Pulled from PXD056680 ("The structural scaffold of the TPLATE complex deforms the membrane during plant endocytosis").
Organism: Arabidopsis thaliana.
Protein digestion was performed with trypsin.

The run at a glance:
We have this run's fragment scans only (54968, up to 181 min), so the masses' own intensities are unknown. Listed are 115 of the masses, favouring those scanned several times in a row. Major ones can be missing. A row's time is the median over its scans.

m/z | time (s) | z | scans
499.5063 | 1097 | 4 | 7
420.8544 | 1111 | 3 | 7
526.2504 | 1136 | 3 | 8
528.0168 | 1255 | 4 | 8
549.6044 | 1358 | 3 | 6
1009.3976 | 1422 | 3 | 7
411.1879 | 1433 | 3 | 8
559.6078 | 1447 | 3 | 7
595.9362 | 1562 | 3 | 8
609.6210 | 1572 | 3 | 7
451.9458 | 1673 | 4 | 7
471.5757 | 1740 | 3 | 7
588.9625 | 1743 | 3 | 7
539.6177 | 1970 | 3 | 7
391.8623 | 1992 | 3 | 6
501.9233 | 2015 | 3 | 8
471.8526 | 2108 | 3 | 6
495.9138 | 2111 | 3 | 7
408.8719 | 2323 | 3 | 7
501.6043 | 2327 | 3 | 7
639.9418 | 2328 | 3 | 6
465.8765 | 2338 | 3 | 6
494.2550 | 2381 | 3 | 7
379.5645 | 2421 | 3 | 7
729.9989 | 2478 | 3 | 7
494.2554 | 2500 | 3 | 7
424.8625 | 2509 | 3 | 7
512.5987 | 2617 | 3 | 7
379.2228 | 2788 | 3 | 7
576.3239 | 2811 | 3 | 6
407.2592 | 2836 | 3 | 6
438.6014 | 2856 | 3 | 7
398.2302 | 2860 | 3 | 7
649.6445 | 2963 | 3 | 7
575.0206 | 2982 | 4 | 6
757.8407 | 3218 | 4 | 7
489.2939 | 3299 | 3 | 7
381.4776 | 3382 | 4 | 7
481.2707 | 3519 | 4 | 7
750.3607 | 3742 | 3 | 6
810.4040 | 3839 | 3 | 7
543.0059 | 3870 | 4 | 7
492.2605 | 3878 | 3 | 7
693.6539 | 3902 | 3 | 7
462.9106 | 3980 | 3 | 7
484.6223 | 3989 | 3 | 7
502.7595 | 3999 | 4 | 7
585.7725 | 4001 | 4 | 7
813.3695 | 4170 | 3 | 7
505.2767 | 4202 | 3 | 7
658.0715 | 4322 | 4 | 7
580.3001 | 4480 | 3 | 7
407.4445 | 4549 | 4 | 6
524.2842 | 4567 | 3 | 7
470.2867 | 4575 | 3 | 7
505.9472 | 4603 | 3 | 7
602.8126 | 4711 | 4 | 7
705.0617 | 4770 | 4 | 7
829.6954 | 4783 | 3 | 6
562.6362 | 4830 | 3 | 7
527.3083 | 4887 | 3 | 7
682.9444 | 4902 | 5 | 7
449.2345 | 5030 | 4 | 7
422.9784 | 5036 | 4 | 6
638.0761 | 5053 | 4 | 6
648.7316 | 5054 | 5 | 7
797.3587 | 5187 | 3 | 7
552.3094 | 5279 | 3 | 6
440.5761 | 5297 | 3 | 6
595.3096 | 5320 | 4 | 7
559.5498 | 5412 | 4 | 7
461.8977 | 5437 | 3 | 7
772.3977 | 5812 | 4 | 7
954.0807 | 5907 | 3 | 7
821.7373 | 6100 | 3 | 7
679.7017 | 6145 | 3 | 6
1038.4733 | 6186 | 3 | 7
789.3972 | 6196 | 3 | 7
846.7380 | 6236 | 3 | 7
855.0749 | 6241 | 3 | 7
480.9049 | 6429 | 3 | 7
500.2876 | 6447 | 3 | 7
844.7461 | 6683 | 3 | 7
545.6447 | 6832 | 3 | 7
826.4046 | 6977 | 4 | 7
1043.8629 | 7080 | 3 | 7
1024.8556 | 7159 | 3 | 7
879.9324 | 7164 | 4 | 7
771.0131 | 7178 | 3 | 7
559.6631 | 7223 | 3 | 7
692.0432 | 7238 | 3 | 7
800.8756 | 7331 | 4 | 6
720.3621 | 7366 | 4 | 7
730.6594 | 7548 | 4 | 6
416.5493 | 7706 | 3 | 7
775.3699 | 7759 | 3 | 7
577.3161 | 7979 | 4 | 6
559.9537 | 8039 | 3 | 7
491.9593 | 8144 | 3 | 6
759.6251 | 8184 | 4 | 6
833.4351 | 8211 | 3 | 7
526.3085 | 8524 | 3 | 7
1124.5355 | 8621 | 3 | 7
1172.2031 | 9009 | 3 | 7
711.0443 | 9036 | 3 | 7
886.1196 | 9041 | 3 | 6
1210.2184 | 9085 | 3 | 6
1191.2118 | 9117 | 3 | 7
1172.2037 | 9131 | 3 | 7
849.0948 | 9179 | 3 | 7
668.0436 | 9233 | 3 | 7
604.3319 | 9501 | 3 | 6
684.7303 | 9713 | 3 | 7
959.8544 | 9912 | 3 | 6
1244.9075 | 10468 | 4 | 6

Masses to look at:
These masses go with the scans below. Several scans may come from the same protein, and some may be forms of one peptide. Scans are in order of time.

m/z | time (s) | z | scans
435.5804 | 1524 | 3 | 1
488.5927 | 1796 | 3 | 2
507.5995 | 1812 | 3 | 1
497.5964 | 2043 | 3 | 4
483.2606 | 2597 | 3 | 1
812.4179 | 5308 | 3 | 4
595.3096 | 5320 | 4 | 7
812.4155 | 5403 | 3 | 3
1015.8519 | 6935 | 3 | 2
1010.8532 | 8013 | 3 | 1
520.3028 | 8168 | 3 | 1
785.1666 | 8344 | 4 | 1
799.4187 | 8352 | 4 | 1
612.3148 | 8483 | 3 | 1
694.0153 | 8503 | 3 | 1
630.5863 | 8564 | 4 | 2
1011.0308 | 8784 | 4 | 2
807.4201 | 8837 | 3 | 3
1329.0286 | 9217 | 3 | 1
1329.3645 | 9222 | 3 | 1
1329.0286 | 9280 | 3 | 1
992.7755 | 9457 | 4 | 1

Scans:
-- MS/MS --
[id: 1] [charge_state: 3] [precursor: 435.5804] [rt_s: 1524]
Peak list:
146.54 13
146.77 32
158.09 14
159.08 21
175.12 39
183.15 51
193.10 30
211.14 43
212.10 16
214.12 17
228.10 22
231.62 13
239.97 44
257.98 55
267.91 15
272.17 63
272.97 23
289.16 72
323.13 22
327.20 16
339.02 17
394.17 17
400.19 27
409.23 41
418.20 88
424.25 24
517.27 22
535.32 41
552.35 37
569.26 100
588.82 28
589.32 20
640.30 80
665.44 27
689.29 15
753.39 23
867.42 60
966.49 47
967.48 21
Likeliest peptide: KPIVNIAC(cam)HPR
Confidence in the match: confident, 99%
From: Transducin/WD40 repeat-like superfamily protein (AN1_LOCUS15418, A0A654FHP1)
Fragment ions: 158.09: y1-NH3 | 175.12: y1 | 211.14: b4-NH3++ | 214.12: VN internal | 272.17: y2 | 327.20: IVN internal | 409.23: y3 | 424.25: PIVN internal | 535.32: b5-NH3 | 552.35: b5 | 569.26: y4 | 588.82: y10++ | 640.30: y5 | 665.44: b6 | 753.39: y6 | 867.42: y7 | 966.49: y8

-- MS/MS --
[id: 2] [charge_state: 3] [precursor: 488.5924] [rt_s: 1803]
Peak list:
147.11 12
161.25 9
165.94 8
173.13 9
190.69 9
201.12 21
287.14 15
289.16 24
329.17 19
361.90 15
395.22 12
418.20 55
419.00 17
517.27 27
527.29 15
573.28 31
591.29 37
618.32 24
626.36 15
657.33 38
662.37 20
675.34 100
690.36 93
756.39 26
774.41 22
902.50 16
Likeliest peptide: RM(ox)SVTVVGTVEGGR
Confidence in the match: confident, 99%
From: Transducin/WD40 repeat-like superfamily protein (AN1_LOCUS15418, A0A654FHP1)
Fragment ions: 173.13: VT-CO internal | 201.12: VT internal | 287.14: b5-H2O++ | 289.16: y3 | 329.17: y7-H2O++ | 395.22: b7++ | 418.20: y4 | 517.27: y5 | 573.28: b5-H2O | 591.29: b5 | 618.32: y6 | 626.36: b6-CH4SO | 657.33: y7-H2O | 662.37: a6 | 675.34: y7 | 690.36: b6 | 756.39: y8-H2O | 774.41: y8

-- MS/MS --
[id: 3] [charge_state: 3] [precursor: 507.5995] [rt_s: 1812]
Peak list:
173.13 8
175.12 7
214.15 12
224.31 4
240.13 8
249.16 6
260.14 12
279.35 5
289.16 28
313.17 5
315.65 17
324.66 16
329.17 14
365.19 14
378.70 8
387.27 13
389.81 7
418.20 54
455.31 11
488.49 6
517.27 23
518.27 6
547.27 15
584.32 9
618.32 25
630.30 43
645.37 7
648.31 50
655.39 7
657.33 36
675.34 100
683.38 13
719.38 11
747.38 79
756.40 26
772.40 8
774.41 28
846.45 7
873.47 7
Against scan 2, this peptide measures about 57.02 Da heavier. Shared peaks include that scan's y3, y4, y5, y6, y7 and y8. Moved by the same mass: that scan's b5 to 648.31, b6 to 747.38.
Likeliest peptide: (cam)-RM(ox)SVTVVGTVEGGR
Confidence in the match: leaning, 70%
From: Transducin/WD40 repeat-like superfamily protein (AN1_LOCUS15418, A0A654FHP1), if the peptide is right
Fragment ions: 175.12: y1 | 289.16: y3 | 315.65: b5-H2O++ | 324.66: b5++ | 329.17: y7-H2O++ | 365.19: b6-H2O++ | 378.70: y8-H2O++ | 418.20: y4 | 517.27: y5 | 547.27: b4 | 584.32: b5-CH4SO | 618.32: y6 | 630.30: b5-H2O | 648.31: b5 | 657.33: y7-H2O | 675.34: y7 | 683.38: b6-CH4SO | 719.38: a6 | 747.38: b6 | 756.40: y8-H2O | 774.41: y8 | 846.45: b7 | 873.47: y9

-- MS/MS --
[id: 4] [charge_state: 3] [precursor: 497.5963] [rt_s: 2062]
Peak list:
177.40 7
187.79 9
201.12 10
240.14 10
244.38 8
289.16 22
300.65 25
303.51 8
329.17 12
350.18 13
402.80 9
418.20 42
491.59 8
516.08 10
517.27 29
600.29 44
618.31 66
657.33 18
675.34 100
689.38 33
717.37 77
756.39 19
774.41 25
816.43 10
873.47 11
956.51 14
Against scan 2, this peptide measures about 27.01 Da heavier. Recurring here: that scan's y3, y4, y5, y7 and y8. Moved by the same mass: scan 2's b5 to 618.31, b6 to 717.37.
Likeliest peptide: (carb)-RMSVTVVGTVEGGR
Confidence in the match: leaning, 80%
From: Transducin/WD40 repeat-like superfamily protein (AN1_LOCUS15418, A0A654FHP1), if the peptide is right
Fragment ions: 201.12: VT internal | 289.16: y3 | 300.65: b5-H2O++ | 329.17: y7-H2O++ | 350.18: b6-H2O++ | 418.20: y4 | 491.59: precursor-H2O+++ | 517.27: y5 | 600.29: b5-H2O | 618.31: b5 | 657.33: y7-H2O | 675.34: y7 | 689.38: a6 | 717.37: b6 | 756.39: y8-H2O | 774.41: y8 | 816.43: b7 | 873.47: b8 | 956.51: b9-H2O

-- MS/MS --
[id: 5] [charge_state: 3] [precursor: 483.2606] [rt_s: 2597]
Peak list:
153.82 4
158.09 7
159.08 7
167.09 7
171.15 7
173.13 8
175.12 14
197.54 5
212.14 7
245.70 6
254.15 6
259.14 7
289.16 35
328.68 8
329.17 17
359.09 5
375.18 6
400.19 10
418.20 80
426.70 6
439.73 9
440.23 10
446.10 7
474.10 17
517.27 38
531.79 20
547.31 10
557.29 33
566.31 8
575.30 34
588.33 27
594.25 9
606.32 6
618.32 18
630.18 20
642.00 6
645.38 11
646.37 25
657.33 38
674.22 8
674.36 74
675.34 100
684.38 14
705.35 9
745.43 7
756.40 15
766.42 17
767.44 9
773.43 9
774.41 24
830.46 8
Against scan 2, the neutral mass is about 16.00 Da lighter. Shared peaks include that scan's y3, y4, y5, y6, y7 and y8. Moved by the same mass: scan 2's b5 to 575.30, b6 to 674.36.
Likeliest peptide: RMSVTVVGTVEGGR
Confidence in the match: confident, 99%
From: Transducin/WD40 repeat-like superfamily protein (AN1_LOCUS15418, A0A654FHP1)
Fragment ions: 158.09: y1-NH3 | 159.08: GT internal | 175.12: y1 | 259.14: y5++ | 289.16: y3 | 328.68: b6-H2O++ | 329.17: b6-NH3++ | 375.18: b3 | 400.19: y4-H2O | 418.20: y4 | 517.27: y5 | 557.29: b5-H2O | 575.30: b5 | 618.32: y6 | 646.37: a6 | 657.33: b6-NH3 | 674.36: b6 | 675.34: y7 | 756.40: b7-NH3 | 773.43: b7 | 774.41: y8 | 830.46: b8

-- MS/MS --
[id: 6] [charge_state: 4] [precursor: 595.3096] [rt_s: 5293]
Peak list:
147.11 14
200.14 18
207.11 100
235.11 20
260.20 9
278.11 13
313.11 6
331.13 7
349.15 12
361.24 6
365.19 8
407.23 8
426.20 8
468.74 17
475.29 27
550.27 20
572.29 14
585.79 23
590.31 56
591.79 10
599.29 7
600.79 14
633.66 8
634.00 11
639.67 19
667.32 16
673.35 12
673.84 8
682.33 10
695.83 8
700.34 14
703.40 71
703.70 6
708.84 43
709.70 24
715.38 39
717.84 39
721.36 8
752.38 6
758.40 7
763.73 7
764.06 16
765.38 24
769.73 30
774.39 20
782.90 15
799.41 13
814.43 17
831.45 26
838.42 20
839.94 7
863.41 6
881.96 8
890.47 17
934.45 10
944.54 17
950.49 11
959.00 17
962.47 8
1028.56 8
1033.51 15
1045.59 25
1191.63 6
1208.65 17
Likeliest peptide: AYNIHTYAVHYTLQLDNTIK
Confidence in the match: confident, 99%
From: Transducin/WD40 repeat-like superfamily protein (AN1_LOCUS15418, A0A654FHP1)
Fragment ions: 147.11: y1 | 207.11: a2 | 235.11: b2 | 260.20: y2 | 278.11: YN internal | 313.11: DNT-H2O internal | 331.13: DNT internal | 349.15: b3 | 361.24: y3 | 365.19: NIH internal | 407.23: y7-H2O++ | 475.29: y4 | 585.79: b10++ | 590.31: y5 | 599.29: b5 | 639.67: y16+++ | 667.32: b11++ | 682.33: b6-H2O | 700.34: b6 | 703.40: y6 | 708.84: b12-H2O++ | 715.38: y18+++ | 717.84: b12++ | 765.38: b13-H2O++ | 769.73: y19+++ | 774.39: b13++ | 814.43: y7-NH3 | 831.45: y7 | 838.42: b14++ | 839.94: y14++ | 863.41: b7 | 881.96: y15-NH3++ | 890.47: y15++ | 934.45: b8 | 944.54: y8 | 950.49: y16-NH3++ | 959.00: y16++ | 1028.56: y9-NH3 | 1033.51: b9 | 1045.59: y9 | 1191.63: y10-NH3 | 1208.65: y10

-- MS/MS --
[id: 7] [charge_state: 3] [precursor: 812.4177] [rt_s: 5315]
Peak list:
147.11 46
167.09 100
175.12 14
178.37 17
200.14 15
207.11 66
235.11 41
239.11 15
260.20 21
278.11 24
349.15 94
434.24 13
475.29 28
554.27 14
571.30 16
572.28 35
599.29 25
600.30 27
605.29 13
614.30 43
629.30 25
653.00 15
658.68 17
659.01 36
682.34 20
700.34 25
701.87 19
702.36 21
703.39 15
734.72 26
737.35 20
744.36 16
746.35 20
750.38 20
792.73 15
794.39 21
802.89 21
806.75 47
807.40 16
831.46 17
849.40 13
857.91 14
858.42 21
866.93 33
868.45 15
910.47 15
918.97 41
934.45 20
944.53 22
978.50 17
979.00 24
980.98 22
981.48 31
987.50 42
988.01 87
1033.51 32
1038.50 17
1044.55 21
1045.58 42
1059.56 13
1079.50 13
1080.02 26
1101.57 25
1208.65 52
Against scan 6, the neutral mass is about 57.02 Da heavier. Recurring here: that scan's y1, y2, y4, y6, y7, y8, y9 and y10. Moved by the same mass, divided by the ion's charge: scan 6's b10++ to 614.30, b12++ to 746.35, b13++ to 802.89, b14++ to 866.93, y14++ to 868.45.
Likeliest peptide: AYNIHTYAVH(cam)YTLQLDNTIK
Confidence in the match: fairly confident, 90%
From: Transducin/WD40 repeat-like superfamily protein (AN1_LOCUS15418, A0A654FHP1)
Fragment ions: 147.11: y1 | 207.11: a2 | 235.11: b2 | 239.11: HT internal | 260.20: y2 | 278.11: YN internal | 349.15: b3 | 475.29: y4 | 571.30: a5 | 572.28: H(cam)YTL internal | 599.29: b5 | 605.29: b10-H2O++ | 614.30: b10++ | 682.34: b6-H2O | 700.34: b6 | 701.87: y11++ | 703.39: y6 | 737.35: b12-H2O++ | 746.35: b12++ | 794.39: b13-NH3++ | 802.89: b13++ | 806.75: precursor-NH3+++ | 831.46: y7 | 857.91: b14-H2O++ | 858.42: b14-NH3++ | 866.93: b14++ | 868.45: y14++ | 910.47: y15-NH3++ | 918.97: y15++ | 934.45: b8 | 944.53: y8 | 978.50: y16-H2O++ | 979.00: y16-NH3++ | 980.98: b16++ | 981.48: b16++ 13C | 987.50: y16++ | 988.01: y16++ 13C | 1033.51: b9 | 1045.58: y9 | 1079.50: b18-H2O++ | 1080.02: b18-NH3++ | 1208.65: y10

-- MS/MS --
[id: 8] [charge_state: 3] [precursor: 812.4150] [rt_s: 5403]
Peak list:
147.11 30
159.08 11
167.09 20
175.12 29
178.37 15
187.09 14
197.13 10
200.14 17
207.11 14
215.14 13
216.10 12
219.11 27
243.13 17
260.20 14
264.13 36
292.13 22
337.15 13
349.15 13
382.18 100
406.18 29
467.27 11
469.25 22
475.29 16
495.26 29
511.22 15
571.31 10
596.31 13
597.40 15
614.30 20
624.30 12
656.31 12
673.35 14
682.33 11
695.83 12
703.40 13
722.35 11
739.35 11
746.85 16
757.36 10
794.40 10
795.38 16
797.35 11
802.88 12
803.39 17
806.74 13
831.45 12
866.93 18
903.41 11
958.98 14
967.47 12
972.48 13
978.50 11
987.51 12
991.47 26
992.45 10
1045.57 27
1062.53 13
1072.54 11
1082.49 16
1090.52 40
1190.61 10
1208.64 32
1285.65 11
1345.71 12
The same precursor as scan 7. A modification may sit on another residue here, which would move the fragments between the two sites. The peaks in common include that scan's b14++, y1, y2, y4, y6, y7, y9 and y10.
Likeliest peptide: (cam)-AYNIHTYAVHYTLQLDNTIK
Confidence in the match: tentative, 55%
Other possibilities: AYNIH(cam)TYAVHYTLQLDNTIK, doubtful, 10%
The doubt is over which residue is modified.
From: Transducin/WD40 repeat-like superfamily protein (AN1_LOCUS15418, A0A654FHP1), if the peptide is right
Fragment ions (best match): 147.11: y1 | 197.13: TL-H2O internal | 215.14: TL internal | 216.10: NT internal | 260.20: y2 | 264.13: a2 | 292.13: b2 | 406.18: b3 | 475.29: y4 | 596.31: y10-NH3++ | 614.30: b10++ | 656.31: b5 | 673.35: y11++ | 695.83: b11++ | 703.40: y6 | 739.35: b6-H2O | 757.36: b6 | 802.88: b13++ | 806.74: precursor-NH3+++ | 831.45: y7 | 866.93: b14++ | 903.41: b7-NH3 | 958.98: y16++ | 972.48: b16-NH3++ | 991.47: b8 | 1045.57: y9 | 1062.53: a9 | 1072.54: y18++ | 1090.52: b9 | 1208.64: y10 | 1345.71: y11

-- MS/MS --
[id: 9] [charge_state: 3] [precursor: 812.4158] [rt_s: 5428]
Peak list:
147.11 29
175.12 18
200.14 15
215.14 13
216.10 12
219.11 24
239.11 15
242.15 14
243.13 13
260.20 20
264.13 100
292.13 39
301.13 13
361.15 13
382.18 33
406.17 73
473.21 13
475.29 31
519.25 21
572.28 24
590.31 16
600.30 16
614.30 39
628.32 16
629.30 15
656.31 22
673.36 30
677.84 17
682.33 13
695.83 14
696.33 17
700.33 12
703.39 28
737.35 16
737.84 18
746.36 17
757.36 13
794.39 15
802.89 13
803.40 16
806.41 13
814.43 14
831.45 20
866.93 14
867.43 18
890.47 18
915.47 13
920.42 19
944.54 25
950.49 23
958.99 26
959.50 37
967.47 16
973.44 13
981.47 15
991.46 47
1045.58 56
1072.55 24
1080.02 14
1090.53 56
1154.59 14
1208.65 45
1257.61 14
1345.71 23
The same precursor as scan 7, but 2 min later. A modification may sit on another residue here, which would move the fragments between the two sites. Recurring here: scan 7's y1, y2, y4, y6, y7, y8, y9 and y10.
Likeliest peptide: (cam)-AYNIHTYAVHYTLQLDNTIK
Confidence in the match: leaning, 70%
From: Transducin/WD40 repeat-like superfamily protein (AN1_LOCUS15418, A0A654FHP1), if the peptide is right
Fragment ions: 147.11: y1 | 215.14: TL internal | 216.10: NT internal | 239.11: HT internal | 242.15: LQ internal | 260.20: y2 | 264.13: a2 | 292.13: b2 | 301.13: HY internal | 406.17: b3 | 473.21: HTYA internal | 475.29: y4 | 519.25: b4 | 590.31: y5 | 614.30: b10++ | 628.32: a5 | 656.31: b5 | 673.36: y11++ | 695.83: b11++ | 696.33: b11++ 13C | 703.39: y6 | 737.35: b12-H2O++ | 737.84: b12-NH3++ | 746.36: b12++ | 757.36: b6 | 794.39: b13-NH3++ | 802.89: b13++ | 806.41: precursor-H2O+++ | 814.43: y7-NH3 | 831.45: y7 | 866.93: b14++ | 867.43: b14++ 13C | 890.47: y15++ | 920.42: b7 | 944.54: y8 | 950.49: y16-NH3++ | 958.99: y16++ | 959.50: y16++ 13C | 973.44: b8-H2O | 991.46: b8 | 1045.58: y9 | 1072.55: y18++ | 1080.02: b18-NH3++ | 1090.53: b9 | 1208.65: y10 | 1345.71: y11

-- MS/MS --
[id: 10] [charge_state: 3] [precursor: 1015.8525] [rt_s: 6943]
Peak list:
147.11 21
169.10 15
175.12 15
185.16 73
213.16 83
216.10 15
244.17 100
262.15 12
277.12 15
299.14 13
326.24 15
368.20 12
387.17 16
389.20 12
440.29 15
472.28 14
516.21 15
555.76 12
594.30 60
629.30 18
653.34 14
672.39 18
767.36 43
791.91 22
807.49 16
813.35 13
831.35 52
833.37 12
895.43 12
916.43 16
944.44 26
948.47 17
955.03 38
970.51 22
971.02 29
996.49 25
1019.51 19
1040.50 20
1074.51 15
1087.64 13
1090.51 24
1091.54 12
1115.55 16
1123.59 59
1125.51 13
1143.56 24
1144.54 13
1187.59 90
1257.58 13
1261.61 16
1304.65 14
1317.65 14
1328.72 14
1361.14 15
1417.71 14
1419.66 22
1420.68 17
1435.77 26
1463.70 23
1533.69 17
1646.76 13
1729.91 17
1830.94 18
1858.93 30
Likeliest peptide: VIINPNRPSTQTNFFEPAAM(ox)ESIDIPK
Confidence in the match: confident, 99%
From: Transducin/WD40 repeat-like superfamily protein (AN1_LOCUS15418, A0A654FHP1)
Fragment ions: 147.11: y1 | 169.10: PA internal | 185.16: a2 | 213.16: b2 | 216.10: TN internal | 244.17: y2 | 277.12: FE internal | 326.24: b3 | 387.17: PAAM(ox) internal | 440.29: b4 | 472.28: y4 | 516.21: PAAM(ox)E internal | 594.30: y11++ | 653.34: PNRPST internal | 672.39: y6 | 791.91: b14++ | 807.49: b7 | 948.47: y8 | 1019.51: y9 | 1123.59: y11-CH4SO | 1187.59: y11 | 1435.77: b13 | 1463.70: y13 | 1729.91: b15 | 1830.94: a16 | 1858.93: b16

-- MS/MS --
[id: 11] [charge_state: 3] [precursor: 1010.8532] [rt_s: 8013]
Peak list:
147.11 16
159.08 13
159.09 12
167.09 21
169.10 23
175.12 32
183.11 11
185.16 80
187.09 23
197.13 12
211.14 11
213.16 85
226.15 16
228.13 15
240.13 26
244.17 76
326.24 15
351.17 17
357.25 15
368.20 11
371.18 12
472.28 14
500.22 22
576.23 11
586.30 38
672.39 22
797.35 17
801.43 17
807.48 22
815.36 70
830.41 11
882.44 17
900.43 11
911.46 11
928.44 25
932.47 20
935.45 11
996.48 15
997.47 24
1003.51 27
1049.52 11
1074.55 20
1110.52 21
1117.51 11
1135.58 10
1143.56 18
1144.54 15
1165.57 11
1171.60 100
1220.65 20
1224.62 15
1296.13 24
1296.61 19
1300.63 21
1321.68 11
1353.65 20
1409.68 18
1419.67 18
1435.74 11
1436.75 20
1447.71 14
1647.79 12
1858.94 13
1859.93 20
Likeliest peptide: VIINPNRPSTQTNFFEPAAMESIDIPK isolated at M+1
Confidence in the match: leaning, 75%
Other possibilities: VIINPNRPSTQTN(deam)FFEPAAMESIDIPK, doubtful, 10%
The 1 Da shift has two readings: isotope or deamidation.
From: Transducin/WD40 repeat-like superfamily protein (AN1_LOCUS15418, A0A654FHP1)
Fragment ions (best match): 147.11: y1 | 169.10: PA internal | 185.16: a2 | 211.14: IP internal | 213.16: b2 | 226.15: y2-H2O | 228.13: IN internal | 240.13: PAA internal | 244.17: y2 | 326.24: b3 | 357.25: y3 | 368.20: PNR internal | 371.18: PAAM internal | 500.22: PAAME internal | 586.30: y11++ | 672.39: y6 | 801.43: y7 | 807.48: b7 | 932.47: y8 | 1003.51: y9 | 1049.52: b19++ | 1074.55: y10 | 1171.60: y11 | 1300.63: y12 | 1447.71: y13 | 1858.94: b16 | 1859.93: b16 13C

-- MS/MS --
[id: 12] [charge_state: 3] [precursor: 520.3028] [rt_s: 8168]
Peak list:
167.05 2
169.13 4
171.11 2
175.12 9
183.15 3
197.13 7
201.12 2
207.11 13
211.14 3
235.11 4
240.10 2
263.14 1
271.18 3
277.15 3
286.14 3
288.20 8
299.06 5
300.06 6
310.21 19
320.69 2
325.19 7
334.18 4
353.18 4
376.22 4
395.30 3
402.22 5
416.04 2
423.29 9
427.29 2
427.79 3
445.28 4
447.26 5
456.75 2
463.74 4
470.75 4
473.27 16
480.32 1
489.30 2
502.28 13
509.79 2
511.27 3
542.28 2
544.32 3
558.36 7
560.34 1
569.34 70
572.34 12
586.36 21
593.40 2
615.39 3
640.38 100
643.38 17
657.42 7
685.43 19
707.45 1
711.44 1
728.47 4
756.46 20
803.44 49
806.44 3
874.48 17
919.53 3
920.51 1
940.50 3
Likeliest peptide: LPVLYVAYAE(-h2o)GLIR
Confidence in the match: fairly confident, 85%
From: Transducin/WD40 repeat-like superfamily protein (AN1_LOCUS15418, A0A654FHP1)
Fragment ions: 169.13: PV-CO internal | 171.11: VA internal | 175.12: y1 | 183.15: a2 | 197.13: PV internal | 207.11: AY-CO internal | 211.14: b2 | 235.11: AY internal | 240.10: AE(-h2o)G internal | 263.14: YV internal | 271.18: y2-NH3 | 277.15: LY internal | 288.20: y2 | 310.21: b3 | 320.69: y6++ | 334.18: YVA internal | 353.18: AE(-h2o)GL internal | 376.22: VLY internal | 395.30: a4 | 402.22: y7++ | 423.29: b4 | 447.26: LYVA internal | 473.27: PVLY internal | 558.36: a5 | 569.34: y5 | 572.34: PVLYV internal | 586.36: b5 | 640.38: y6 | 643.38: PVLYVA internal | 685.43: b6 | 728.47: a7 | 756.46: b7 | 803.44: y7 | 874.48: y8 | 919.53: b8

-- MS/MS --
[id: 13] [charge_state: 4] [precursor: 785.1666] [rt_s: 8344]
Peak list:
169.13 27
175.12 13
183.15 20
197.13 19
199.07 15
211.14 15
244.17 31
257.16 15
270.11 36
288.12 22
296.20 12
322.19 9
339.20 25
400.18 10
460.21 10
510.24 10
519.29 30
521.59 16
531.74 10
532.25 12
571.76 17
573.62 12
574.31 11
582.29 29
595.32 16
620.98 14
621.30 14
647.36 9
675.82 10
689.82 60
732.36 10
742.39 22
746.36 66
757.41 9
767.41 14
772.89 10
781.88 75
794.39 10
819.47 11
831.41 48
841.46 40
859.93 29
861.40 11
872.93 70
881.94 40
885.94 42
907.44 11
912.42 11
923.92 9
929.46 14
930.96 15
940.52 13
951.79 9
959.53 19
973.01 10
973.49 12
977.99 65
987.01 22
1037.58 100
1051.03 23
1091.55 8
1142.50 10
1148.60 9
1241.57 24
Likeliest peptide: RSEHISSDTEVHLAVTPLQPVVFFGFPK
Confidence in the match: confident, 99%
From: Transducin/WD40 repeat-like superfamily protein (AN1_LOCUS15418, A0A654FHP1)
Fragment ions: 169.13: PV-CO internal | 183.15: PL-CO internal | 197.13: PV internal | 211.14: PL internal | 244.17: y2 | 296.20: PVV internal | 322.19: HLA internal | 339.20: PLQ internal | 460.21: b12+++ | 510.24: b4 | 519.29: y9++ | 521.59: b14+++ | 571.76: b10++ | 595.32: y5 | 647.36: PVVFFG internal | 689.82: b12++ | 742.39: y6 | 746.36: b13++ | 781.88: b14++ | 831.41: b15++ | 841.46: y7 | 872.93: b16-H2O++ | 881.94: b16++ | 912.42: b8 | 940.52: y8 | 987.01: b18++ | 1037.58: y9 | 1051.03: b19++ | 1142.50: b10 | 1148.60: y10-NH3 | 1241.57: b11

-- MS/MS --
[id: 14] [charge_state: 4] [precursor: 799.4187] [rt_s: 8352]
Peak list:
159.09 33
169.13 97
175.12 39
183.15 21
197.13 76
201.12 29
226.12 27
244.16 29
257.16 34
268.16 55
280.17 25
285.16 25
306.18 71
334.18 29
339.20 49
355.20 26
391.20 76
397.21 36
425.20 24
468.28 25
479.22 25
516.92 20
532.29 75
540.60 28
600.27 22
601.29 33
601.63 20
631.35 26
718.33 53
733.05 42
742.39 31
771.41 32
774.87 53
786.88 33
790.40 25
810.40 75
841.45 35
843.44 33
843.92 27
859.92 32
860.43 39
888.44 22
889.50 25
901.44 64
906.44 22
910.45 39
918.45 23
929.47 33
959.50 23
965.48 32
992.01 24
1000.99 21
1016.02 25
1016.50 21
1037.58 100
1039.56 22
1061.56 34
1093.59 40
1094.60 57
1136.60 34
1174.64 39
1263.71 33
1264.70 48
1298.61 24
Likeliest peptide: RSEH(cam)ISSDTEVHLAVTPLQPVVFFGFPK
Confidence in the match: doubtful, 20%
Other possibilities: RSE(cam)HISSDTEVHLAVTPLQPVVFFGFPK, doubtful, 5%; RSEHISSDTE(cam)VHLAVTPLQPVVFFGFPK, doubtful, 5%
The doubt is over which residue is modified.
From: Transducin/WD40 repeat-like superfamily protein (AN1_LOCUS15418, A0A654FHP1), if the peptide is right
Fragment ions (best match): 244.16: y2 | 339.20: PLQ internal | 479.22: b12+++ | 516.92: b13+++ | 540.60: b14+++ | 600.27: b10++ | 631.35: y11-NH3++ | 718.33: b12++ | 742.39: y6 | 774.87: b13++ | 810.40: b14++ | 841.45: y7 | 859.92: b15++ | 860.43: b15++ 13C | 901.44: b16-H2O++ | 910.45: b16++ | 1037.58: y9 | 1298.61: b11

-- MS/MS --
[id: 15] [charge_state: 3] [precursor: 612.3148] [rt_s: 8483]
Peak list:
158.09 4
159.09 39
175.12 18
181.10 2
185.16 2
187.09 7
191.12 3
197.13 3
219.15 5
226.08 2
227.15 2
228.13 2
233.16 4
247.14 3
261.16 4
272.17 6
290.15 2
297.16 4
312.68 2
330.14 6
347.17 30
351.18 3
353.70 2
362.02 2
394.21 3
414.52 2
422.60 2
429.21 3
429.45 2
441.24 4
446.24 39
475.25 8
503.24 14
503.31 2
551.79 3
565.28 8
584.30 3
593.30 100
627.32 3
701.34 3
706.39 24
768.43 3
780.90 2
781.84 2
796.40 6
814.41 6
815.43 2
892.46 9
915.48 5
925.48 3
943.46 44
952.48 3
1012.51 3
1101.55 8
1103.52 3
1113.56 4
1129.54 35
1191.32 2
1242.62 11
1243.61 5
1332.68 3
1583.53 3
Likeliest peptide: FAFHPTLEWIFVGDR
Confidence in the match: confident, 99%
From: Transducin/WD40 repeat-like superfamily protein (AN1_LOCUS15418, A0A654FHP1)
Fragment ions: 158.09: y1-NH3 | 159.09: immonium W | 175.12: y1 | 191.12: a2 | 219.15: FV-CO internal | 233.16: IF-CO internal | 247.14: FV internal | 261.16: IF internal | 290.15: y2 | 297.16: y5++ | 330.14: y3-NH3 | 347.17: y3 | 351.18: b6++ | 353.70: y6++ | 429.21: y4-NH3 | 441.24: PTLE internal | 446.24: y4 | 475.25: a4 | 503.24: b4 | 565.28: b9++ | 593.30: y5 | 627.32: PTLEW internal | 701.34: b6 | 706.39: y6 | 796.40: b7-H2O | 814.41: b7 | 892.46: y7 | 943.46: b8 | 1101.55: a9 | 1129.54: b9 | 1242.62: b10 | 1332.68: y11

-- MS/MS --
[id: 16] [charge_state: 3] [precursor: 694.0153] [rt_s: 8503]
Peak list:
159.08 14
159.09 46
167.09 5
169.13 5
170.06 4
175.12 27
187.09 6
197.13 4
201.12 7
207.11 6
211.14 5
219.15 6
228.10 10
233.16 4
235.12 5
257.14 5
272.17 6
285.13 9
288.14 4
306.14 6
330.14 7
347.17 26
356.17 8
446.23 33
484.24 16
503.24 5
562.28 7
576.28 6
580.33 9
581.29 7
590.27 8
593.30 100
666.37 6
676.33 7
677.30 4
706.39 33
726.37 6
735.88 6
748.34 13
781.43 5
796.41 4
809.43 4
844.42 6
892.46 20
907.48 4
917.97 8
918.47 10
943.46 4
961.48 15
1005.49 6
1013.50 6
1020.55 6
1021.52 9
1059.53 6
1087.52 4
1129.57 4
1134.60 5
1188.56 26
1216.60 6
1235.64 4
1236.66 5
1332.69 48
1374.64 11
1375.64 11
Compared with scan 15, the neutral mass is about 245.10 Da heavier. Shared peaks include scan 15's y1, y3, y4, y5, y6, y7 and y11. Moved by the same mass: scan 15's b4 to 748.34 (b7 here), b7 to 1059.53 (b10 here), b8 to 1188.56 (b11 here), b9 to 1374.64 (b12 here).
Likeliest peptide: ASSFAFHPTLEWIFVGDR
Confidence in the match: confident, 99%
From: Transducin/WD40 repeat-like superfamily protein (AN1_LOCUS15418, A0A654FHP1)
Fragment ions: 159.08: b2 | 159.09: immonium W | 175.12: y1 | 228.10: b3-H2O | 257.14: FH-CO internal | 285.13: FH internal | 288.14: SFA-H2O internal | 306.14: SFA internal | 330.14: y3-NH3 | 347.17: y3 | 356.17: AFH internal | 446.23: y4 | 503.24: FAFH internal | 576.28: y5-NH3 | 593.30: y5 | 706.39: y6 | 726.37: y12-H2O++ | 748.34: b7 | 844.42: y14++ | 892.46: y7 | 917.97: y15++ | 918.47: y15++ 13C | 961.48: y16++ | 1021.52: y8 | 1059.53: b10 | 1134.60: y9 | 1188.56: b11 | 1235.64: y10 | 1332.69: y11 | 1374.64: b12 | 1375.64: b12 13C

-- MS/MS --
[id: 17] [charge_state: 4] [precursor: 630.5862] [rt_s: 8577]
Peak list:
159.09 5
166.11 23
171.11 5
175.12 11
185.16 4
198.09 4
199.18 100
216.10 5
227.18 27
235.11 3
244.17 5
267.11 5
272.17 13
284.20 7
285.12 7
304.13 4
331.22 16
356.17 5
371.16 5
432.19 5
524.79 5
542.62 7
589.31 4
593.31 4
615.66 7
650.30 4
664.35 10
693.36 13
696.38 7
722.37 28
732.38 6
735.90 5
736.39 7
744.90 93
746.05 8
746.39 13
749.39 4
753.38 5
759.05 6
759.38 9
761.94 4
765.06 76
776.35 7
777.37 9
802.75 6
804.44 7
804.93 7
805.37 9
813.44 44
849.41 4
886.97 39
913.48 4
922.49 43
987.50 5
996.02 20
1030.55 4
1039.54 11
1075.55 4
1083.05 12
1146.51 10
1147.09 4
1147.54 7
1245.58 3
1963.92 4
Likeliest peptide: LIGASSFAFHPTLEWIFVGDRR
Confidence in the match: confident, 99%
From: Transducin/WD40 repeat-like superfamily protein (AN1_LOCUS15418, A0A654FHP1)
Fragment ions: 159.09: immonium W | 166.11: y2++ | 171.11: IG internal | 175.12: y1 | 199.18: a2 | 216.10: GAS internal | 227.18: b2 | 284.20: b3 | 331.22: y2 | 356.17: AFH internal | 524.79: y8++ | 542.62: y13+++ | 589.31: y9++ | 664.35: y16+++ | 693.36: y17+++ | 696.38: y11++ | 722.37: y18+++ | 732.38: y6-NH3 | 735.90: y12-H2O++ | 736.39: y12-H2O++ 13C | 744.90: y12++ | 746.05: y19+++ | 746.39: y19+++ 13C | 765.06: y20+++ | 802.75: y21+++ | 813.44: y13++ | 886.97: y14++ | 913.48: y15-H2O++ | 922.49: y15++ | 987.50: y16-NH3++ | 996.02: y16++ | 1030.55: y8-H2O | 1039.54: y17++ | 1083.05: y18++ | 1147.09: y20++

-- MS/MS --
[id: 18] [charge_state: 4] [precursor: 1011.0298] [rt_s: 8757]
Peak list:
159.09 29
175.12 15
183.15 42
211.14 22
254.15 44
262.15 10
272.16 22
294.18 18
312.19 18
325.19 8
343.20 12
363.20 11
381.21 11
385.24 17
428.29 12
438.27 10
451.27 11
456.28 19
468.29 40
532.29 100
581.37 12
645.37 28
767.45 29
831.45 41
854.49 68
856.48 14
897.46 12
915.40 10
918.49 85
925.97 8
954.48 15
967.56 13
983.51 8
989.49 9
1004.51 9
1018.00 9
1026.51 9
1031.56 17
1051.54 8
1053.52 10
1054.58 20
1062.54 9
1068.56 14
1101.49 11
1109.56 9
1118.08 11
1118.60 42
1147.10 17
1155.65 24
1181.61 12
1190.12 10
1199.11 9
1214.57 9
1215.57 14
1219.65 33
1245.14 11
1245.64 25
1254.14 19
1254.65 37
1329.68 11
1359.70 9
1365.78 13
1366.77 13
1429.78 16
Likeliest peptide: GTLLAWDVSTERPNM(cam)IGITQVGSQPITSISWLPM(ox)LR
Confidence in the match: doubtful, 25%
Other possibilities: GTLLAWDVSTE(cam)RPNMIGITQVGSQPITSISWLPM(ox)LR, doubtful, 5%
The doubt is over which residue is modified.
From: Transducin/WD40 repeat-like superfamily protein (AN1_LOCUS15418, A0A654FHP1), if the peptide is right
Fragment ions (best match): 159.09: immonium W | 175.12: y1 | 183.15: PI-CO internal | 211.14: PI internal | 254.15: b3-H2O | 272.16: b3 | 294.18: PIT-H2O internal | 312.19: PIT internal | 325.19: ITQ-H2O internal | 343.20: ITQ internal | 385.24: b4 | 428.29: a5 | 438.27: b5-H2O | 456.28: b5 | 468.29: y4-CH4SO | 532.29: y4 | 581.37: y5-CH4SO | 645.37: y5 | 767.45: y6-CH4SO | 831.45: y6 | 854.49: y7-CH4SO | 918.49: y7 | 1031.56: y8 | 1118.60: y9 | 1155.65: y10-CH4SO | 1199.11: b22++ | 1219.65: y10 | 1329.68: b12 | 1365.78: y12-CH4SO | 1366.77: y12-CH4SO 13C | 1429.78: y12

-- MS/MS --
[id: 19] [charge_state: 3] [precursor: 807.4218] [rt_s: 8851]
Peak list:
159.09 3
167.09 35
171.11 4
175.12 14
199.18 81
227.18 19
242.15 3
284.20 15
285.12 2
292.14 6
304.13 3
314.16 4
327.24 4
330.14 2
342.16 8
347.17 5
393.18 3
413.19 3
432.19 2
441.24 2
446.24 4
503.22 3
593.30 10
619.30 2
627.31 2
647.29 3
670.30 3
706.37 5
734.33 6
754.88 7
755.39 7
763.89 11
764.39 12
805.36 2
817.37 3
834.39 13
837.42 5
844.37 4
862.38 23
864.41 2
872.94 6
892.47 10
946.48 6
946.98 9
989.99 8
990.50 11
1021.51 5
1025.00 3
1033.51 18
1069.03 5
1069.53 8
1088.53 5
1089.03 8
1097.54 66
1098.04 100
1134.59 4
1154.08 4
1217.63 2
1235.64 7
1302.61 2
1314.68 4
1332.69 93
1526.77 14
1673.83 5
Against scan 17, the neutral mass is about 99.07 Da lighter. The peaks in common include scan 17's b2, b3 and y1. Shifted by that mass, divided by the ion's charge: that scan's y13++ to 763.89 (y12++ here), y14++ to 837.42 (y13++ here), y15++ to 872.94 (y14++ here), y16++ to 946.48 (y15++ here), y17++ to 989.99 (y16++ here).
Likeliest peptide: LIGASSFAFH(cam)PTLEWIFVGDR
Confidence in the match: fairly confident, 90%
From: Transducin/WD40 repeat-like superfamily protein (AN1_LOCUS15418, A0A654FHP1)
Fragment ions: 159.09: immonium W | 171.11: IG internal | 175.12: y1 | 199.18: a2 | 227.18: b2 | 242.15: IGA internal | 284.20: b3 | 292.14: H(cam)P internal | 314.16: FH(cam)-CO internal | 330.14: y3-NH3 | 342.16: FH(cam) internal | 347.17: y3 | 393.18: ASSF internal | 413.19: AFH(cam) internal | 441.24: PTLE internal | 446.24: y4 | 593.30: y5 | 627.31: PTLEW internal | 754.88: y12-H2O++ | 755.39: y12-H2O++ 13C | 763.89: y12++ | 764.39: y12++ 13C | 837.42: y13++ | 872.94: y14++ | 892.47: y7 | 946.48: y15++ | 946.98: y15++ 13C | 989.99: y16++ | 990.50: y16++ 13C | 1021.51: y8 | 1025.00: y17-NH3++ | 1033.51: y17++ | 1069.03: y18++ | 1069.53: y18++ 13C | 1088.53: y19-H2O++ | 1089.03: y19-NH3++ | 1097.54: y19++ | 1098.04: y19++ 13C | 1134.59: y9 | 1154.08: y20++ | 1217.63: y10-H2O | 1235.64: y10 | 1314.68: y11-H2O | 1332.69: y11 | 1526.77: y12 | 1673.83: y13

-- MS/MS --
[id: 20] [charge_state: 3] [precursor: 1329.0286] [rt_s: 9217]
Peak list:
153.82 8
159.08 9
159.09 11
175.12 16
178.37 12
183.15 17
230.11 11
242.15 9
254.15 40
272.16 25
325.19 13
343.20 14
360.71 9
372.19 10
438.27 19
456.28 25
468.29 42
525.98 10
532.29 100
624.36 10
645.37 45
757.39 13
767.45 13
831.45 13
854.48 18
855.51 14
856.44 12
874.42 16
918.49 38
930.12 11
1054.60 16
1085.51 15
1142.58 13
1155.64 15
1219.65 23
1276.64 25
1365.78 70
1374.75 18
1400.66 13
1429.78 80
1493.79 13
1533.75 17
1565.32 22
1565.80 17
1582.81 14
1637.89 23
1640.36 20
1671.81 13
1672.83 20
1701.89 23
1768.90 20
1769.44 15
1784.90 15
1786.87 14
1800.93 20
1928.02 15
Likeliest peptide: GTLLAWDVSTERPNMIGITQ(deam)VGSQPITSISWLPM(ox)LR
Confidence in the match: leaning, 65%
Other possibilities: GTLLAWDVSTERPNMIGITQVGSQPITSISWLPM(ox)LR isolated at M+1, doubtful, 15%
The 1 Da shift has two readings: isotope or deamidation.
From: Transducin/WD40 repeat-like superfamily protein (AN1_LOCUS15418, A0A654FHP1), if the peptide is right
Fragment ions (best match): 159.08: b2 | 159.09: immonium W | 175.12: y1 | 254.15: b3-H2O | 272.16: b3 | 372.19: VGSQ internal | 438.27: b5-H2O | 456.28: b5 | 468.29: y4-CH4SO | 532.29: y4 | 624.36: b6-H2O | 645.37: y5 | 757.39: b7 | 767.45: y6-CH4SO | 831.45: y6 | 854.48: y7-CH4SO | 918.49: y7 | 1054.60: y9-CH4SO | 1142.58: b21++ | 1219.65: y10 | 1365.78: y12-CH4SO | 1429.78: y12 | 1565.32: y28++ | 1637.89: y15-CH4SO | 1671.81: b15 | 1701.89: y15 | 1768.90: y32-CH4SO++ | 1784.90: b16 | 1800.93: y32++

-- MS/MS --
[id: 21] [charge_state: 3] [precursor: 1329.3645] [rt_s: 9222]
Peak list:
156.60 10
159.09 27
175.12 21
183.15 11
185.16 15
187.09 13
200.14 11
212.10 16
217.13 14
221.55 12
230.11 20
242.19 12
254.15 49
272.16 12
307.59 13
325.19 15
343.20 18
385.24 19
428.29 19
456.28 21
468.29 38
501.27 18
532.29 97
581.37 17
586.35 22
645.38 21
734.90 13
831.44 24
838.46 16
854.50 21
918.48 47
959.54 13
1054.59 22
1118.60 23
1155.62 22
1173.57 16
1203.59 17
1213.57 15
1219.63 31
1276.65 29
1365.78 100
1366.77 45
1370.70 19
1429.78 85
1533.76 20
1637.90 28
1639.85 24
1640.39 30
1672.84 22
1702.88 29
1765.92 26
Likeliest peptide: GTLLAWDVSTERPNMIGITQVGSQPITSISWLPM(ox)LR isolated at M+2
Confidence in the match: leaning, 70%
Other possibilities: GTLLAWDVSTERPNMIGITQVGSQ(deam)PITSISWLPM(ox)LR isolated at M+1, doubtful, 15%
The 1 Da shift has two readings: isotope or deamidation.
From: Transducin/WD40 repeat-like superfamily protein (AN1_LOCUS15418, A0A654FHP1)
Fragment ions (best match): 159.09: immonium W | 175.12: y1 | 254.15: b3-H2O | 272.16: b3 | 325.19: ITQ-H2O internal | 343.20: ITQ internal | 385.24: b4 | 428.29: a5 | 456.28: b5 | 468.29: y4-CH4SO | 532.29: y4 | 581.37: y5-CH4SO | 645.38: y5 | 831.44: y6 | 838.46: b8-H2O | 918.48: y7 | 1054.59: y9-CH4SO | 1118.60: y9 | 1173.57: b11 | 1219.63: y10 | 1365.78: y12-CH4SO | 1429.78: y12 | 1637.90: y15-CH4SO

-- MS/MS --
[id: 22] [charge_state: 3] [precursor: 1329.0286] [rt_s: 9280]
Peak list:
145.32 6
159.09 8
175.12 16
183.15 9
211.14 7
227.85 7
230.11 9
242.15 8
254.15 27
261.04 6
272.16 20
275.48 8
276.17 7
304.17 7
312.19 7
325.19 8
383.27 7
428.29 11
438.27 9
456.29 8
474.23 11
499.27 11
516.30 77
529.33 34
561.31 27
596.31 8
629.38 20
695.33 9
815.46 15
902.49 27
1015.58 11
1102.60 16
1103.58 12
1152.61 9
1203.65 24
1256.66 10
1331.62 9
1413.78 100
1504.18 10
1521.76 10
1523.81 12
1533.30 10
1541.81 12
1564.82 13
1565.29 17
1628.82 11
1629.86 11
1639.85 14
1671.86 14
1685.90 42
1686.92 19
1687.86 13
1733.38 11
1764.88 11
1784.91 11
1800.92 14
Likeliest peptide: GTLLAWDVSTERPNM(ox)IGITQVGSQPITSISWLPMLR isolated at M+1
Confidence in the match: fairly confident, 85%
From: Transducin/WD40 repeat-like superfamily protein (AN1_LOCUS15418, A0A654FHP1)
Fragment ions: 159.09: immonium W | 175.12: y1 | 183.15: PI-CO internal | 211.14: PI internal | 230.11: TQ internal | 254.15: b3-H2O | 272.16: b3 | 312.19: PIT internal | 428.29: a5 | 438.27: b5-H2O | 456.29: b5 | 474.23: SISW internal | 499.27: y4-NH3 | 516.30: y4 | 629.38: y5 | 815.46: y6 | 902.49: y7 | 1015.58: y8 | 1102.60: y9 | 1203.65: y10 | 1413.78: y12 | 1533.30: b29-NH3++ | 1541.81: b29++ | 1564.82: y28++ | 1639.85: y30-CH4SO++ | 1671.86: y30++ | 1685.90: y15 | 1764.88: y31++ | 1800.92: b16

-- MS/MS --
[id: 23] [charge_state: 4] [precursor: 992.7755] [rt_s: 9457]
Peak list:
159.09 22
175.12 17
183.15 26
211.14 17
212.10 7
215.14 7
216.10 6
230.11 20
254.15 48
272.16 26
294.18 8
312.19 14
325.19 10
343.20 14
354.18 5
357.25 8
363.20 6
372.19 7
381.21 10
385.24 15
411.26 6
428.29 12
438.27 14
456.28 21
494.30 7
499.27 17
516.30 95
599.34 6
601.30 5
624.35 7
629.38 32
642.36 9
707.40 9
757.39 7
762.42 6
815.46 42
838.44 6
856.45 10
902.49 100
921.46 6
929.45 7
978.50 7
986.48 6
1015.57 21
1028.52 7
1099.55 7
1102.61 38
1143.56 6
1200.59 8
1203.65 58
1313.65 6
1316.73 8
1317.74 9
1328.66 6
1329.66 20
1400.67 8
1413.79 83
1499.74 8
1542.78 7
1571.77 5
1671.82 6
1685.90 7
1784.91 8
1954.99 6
Likeliest peptide: GTLLAWDVSTERPNMIGITQVGSQPITSISWLPMLR
Confidence in the match: confident, 99%
From: Transducin/WD40 repeat-like superfamily protein (AN1_LOCUS15418, A0A654FHP1)
Fragment ions: 159.09: immonium W | 175.12: y1 | 183.15: PI-CO internal | 211.14: PI internal | 212.10: PN internal | 215.14: TL internal | 216.10: SQ internal | 230.11: TQ internal | 254.15: b3-H2O | 272.16: b3 | 294.18: PIT-H2O internal | 312.19: PIT internal | 325.19: ITQ-H2O internal | 343.20: ITQ internal | 357.25: a4 | 372.19: QVGS internal | 385.24: b4 | 428.29: a5 | 438.27: b5-H2O | 456.28: b5 | 499.27: y4-NH3 | 516.30: y4 | 599.34: PITSIS internal | 624.35: b6-H2O | 629.38: y5 | 642.36: b6 | 707.40: y12++ | 757.39: b7 | 762.42: y13-H2O++ | 815.46: y6 | 838.44: b8-H2O | 856.45: b8 | 902.49: y7 | 921.46: b17++ | 1015.57: y8 | 1028.52: b19++ | 1102.61: y9 | 1203.65: y10 | 1316.73: y11 | 1317.74: y11 13C | 1329.66: b12 | 1413.79: y12 | 1671.82: b15 | 1685.90: y15 | 1784.91: b16 | 1954.99: b18

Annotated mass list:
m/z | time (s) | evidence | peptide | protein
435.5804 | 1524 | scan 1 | KPIVNIAC(cam)HPR | Transducin/WD40 repeat-like superfamily protein (A0A654FHP1)
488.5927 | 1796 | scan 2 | RM(ox)SVTVVGTVEGGR | Transducin/WD40 repeat-like superfamily protein (A0A654FHP1)
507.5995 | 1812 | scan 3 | (cam)-RM(ox)SVTVVGTVEGGR (uncertain) | Transducin/WD40 repeat-like superfamily protein (A0A654FHP1), if the peptide is right
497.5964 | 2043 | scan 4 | (carb)-RMSVTVVGTVEGGR (uncertain) | Transducin/WD40 repeat-like superfamily protein (A0A654FHP1), if the peptide is right
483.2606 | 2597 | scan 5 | RMSVTVVGTVEGGR | Transducin/WD40 repeat-like superfamily protein (A0A654FHP1)
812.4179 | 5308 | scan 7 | AYNIHTYAVH(cam)YTLQLDNTIK | Transducin/WD40 repeat-like superfamily protein (A0A654FHP1)
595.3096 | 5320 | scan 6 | AYNIHTYAVHYTLQLDNTIK | Transducin/WD40 repeat-like superfamily protein (A0A654FHP1)
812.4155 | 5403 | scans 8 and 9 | (cam)-AYNIHTYAVHYTLQLDNTIK (uncertain) | Transducin/WD40 repeat-like superfamily protein (A0A654FHP1), if the peptide is right
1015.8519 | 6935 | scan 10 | VIINPNRPSTQTNFFEPAAM(ox)ESIDIPK | Transducin/WD40 repeat-like superfamily protein (A0A654FHP1)
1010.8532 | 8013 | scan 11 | VIINPNRPSTQTNFFEPAAMESIDIPK isolated at M+1 (uncertain) | Transducin/WD40 repeat-like superfamily protein (A0A654FHP1)
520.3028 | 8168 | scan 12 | LPVLYVAYAE(-h2o)GLIR | Transducin/WD40 repeat-like superfamily protein (A0A654FHP1)
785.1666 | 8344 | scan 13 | RSEHISSDTEVHLAVTPLQPVVFFGFPK | Transducin/WD40 repeat-like superfamily protein (A0A654FHP1)
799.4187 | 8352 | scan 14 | RSEH(cam)ISSDTEVHLAVTPLQPVVFFGFPK (only a guess) | Transducin/WD40 repeat-like superfamily protein (A0A654FHP1), if the peptide is right
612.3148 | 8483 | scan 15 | FAFHPTLEWIFVGDR | Transducin/WD40 repeat-like superfamily protein (A0A654FHP1)
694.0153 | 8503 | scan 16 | ASSFAFHPTLEWIFVGDR | Transducin/WD40 repeat-like superfamily protein (A0A654FHP1)
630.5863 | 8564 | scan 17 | LIGASSFAFHPTLEWIFVGDRR | Transducin/WD40 repeat-like superfamily protein (A0A654FHP1)
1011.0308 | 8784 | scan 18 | GTLLAWDVSTERPNM(cam)IGITQVGSQPITSISWLPM(ox)LR (only a guess) | Transducin/WD40 repeat-like superfamily protein (A0A654FHP1), if the peptide is right
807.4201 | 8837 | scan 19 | LIGASSFAFH(cam)PTLEWIFVGDR | Transducin/WD40 repeat-like superfamily protein (A0A654FHP1)
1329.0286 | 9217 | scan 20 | GTLLAWDVSTERPNMIGITQ(deam)VGSQPITSISWLPM(ox)LR (uncertain) | Transducin/WD40 repeat-like superfamily protein (A0A654FHP1), if the peptide is right
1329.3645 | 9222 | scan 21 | GTLLAWDVSTERPNMIGITQVGSQPITSISWLPM(ox)LR isolated at M+2 (uncertain) | Transducin/WD40 repeat-like superfamily protein (A0A654FHP1)
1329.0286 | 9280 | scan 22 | GTLLAWDVSTERPNM(ox)IGITQVGSQPITSISWLPMLR isolated at M+1 | Transducin/WD40 repeat-like superfamily protein (A0A654FHP1)
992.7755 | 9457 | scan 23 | GTLLAWDVSTERPNMIGITQVGSQPITSISWLPMLR | Transducin/WD40 repeat-like superfamily protein (A0A654FHP1)

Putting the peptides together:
- Scans 1, 2, 5, 6, 7, 10, 11, 12, 13, 15, 16, 17, 19, 21, 22 and 23: 11 peptides of Transducin/WD40 repeat-like superfamily protein (AN1_LOCUS15418, A0A654FHP1). These scans cover residues 105-146, 157-259 and 277-303 of its 1584 residues. Scans 3, 4, 8, 9, 14, 18 and 20 may belong here too.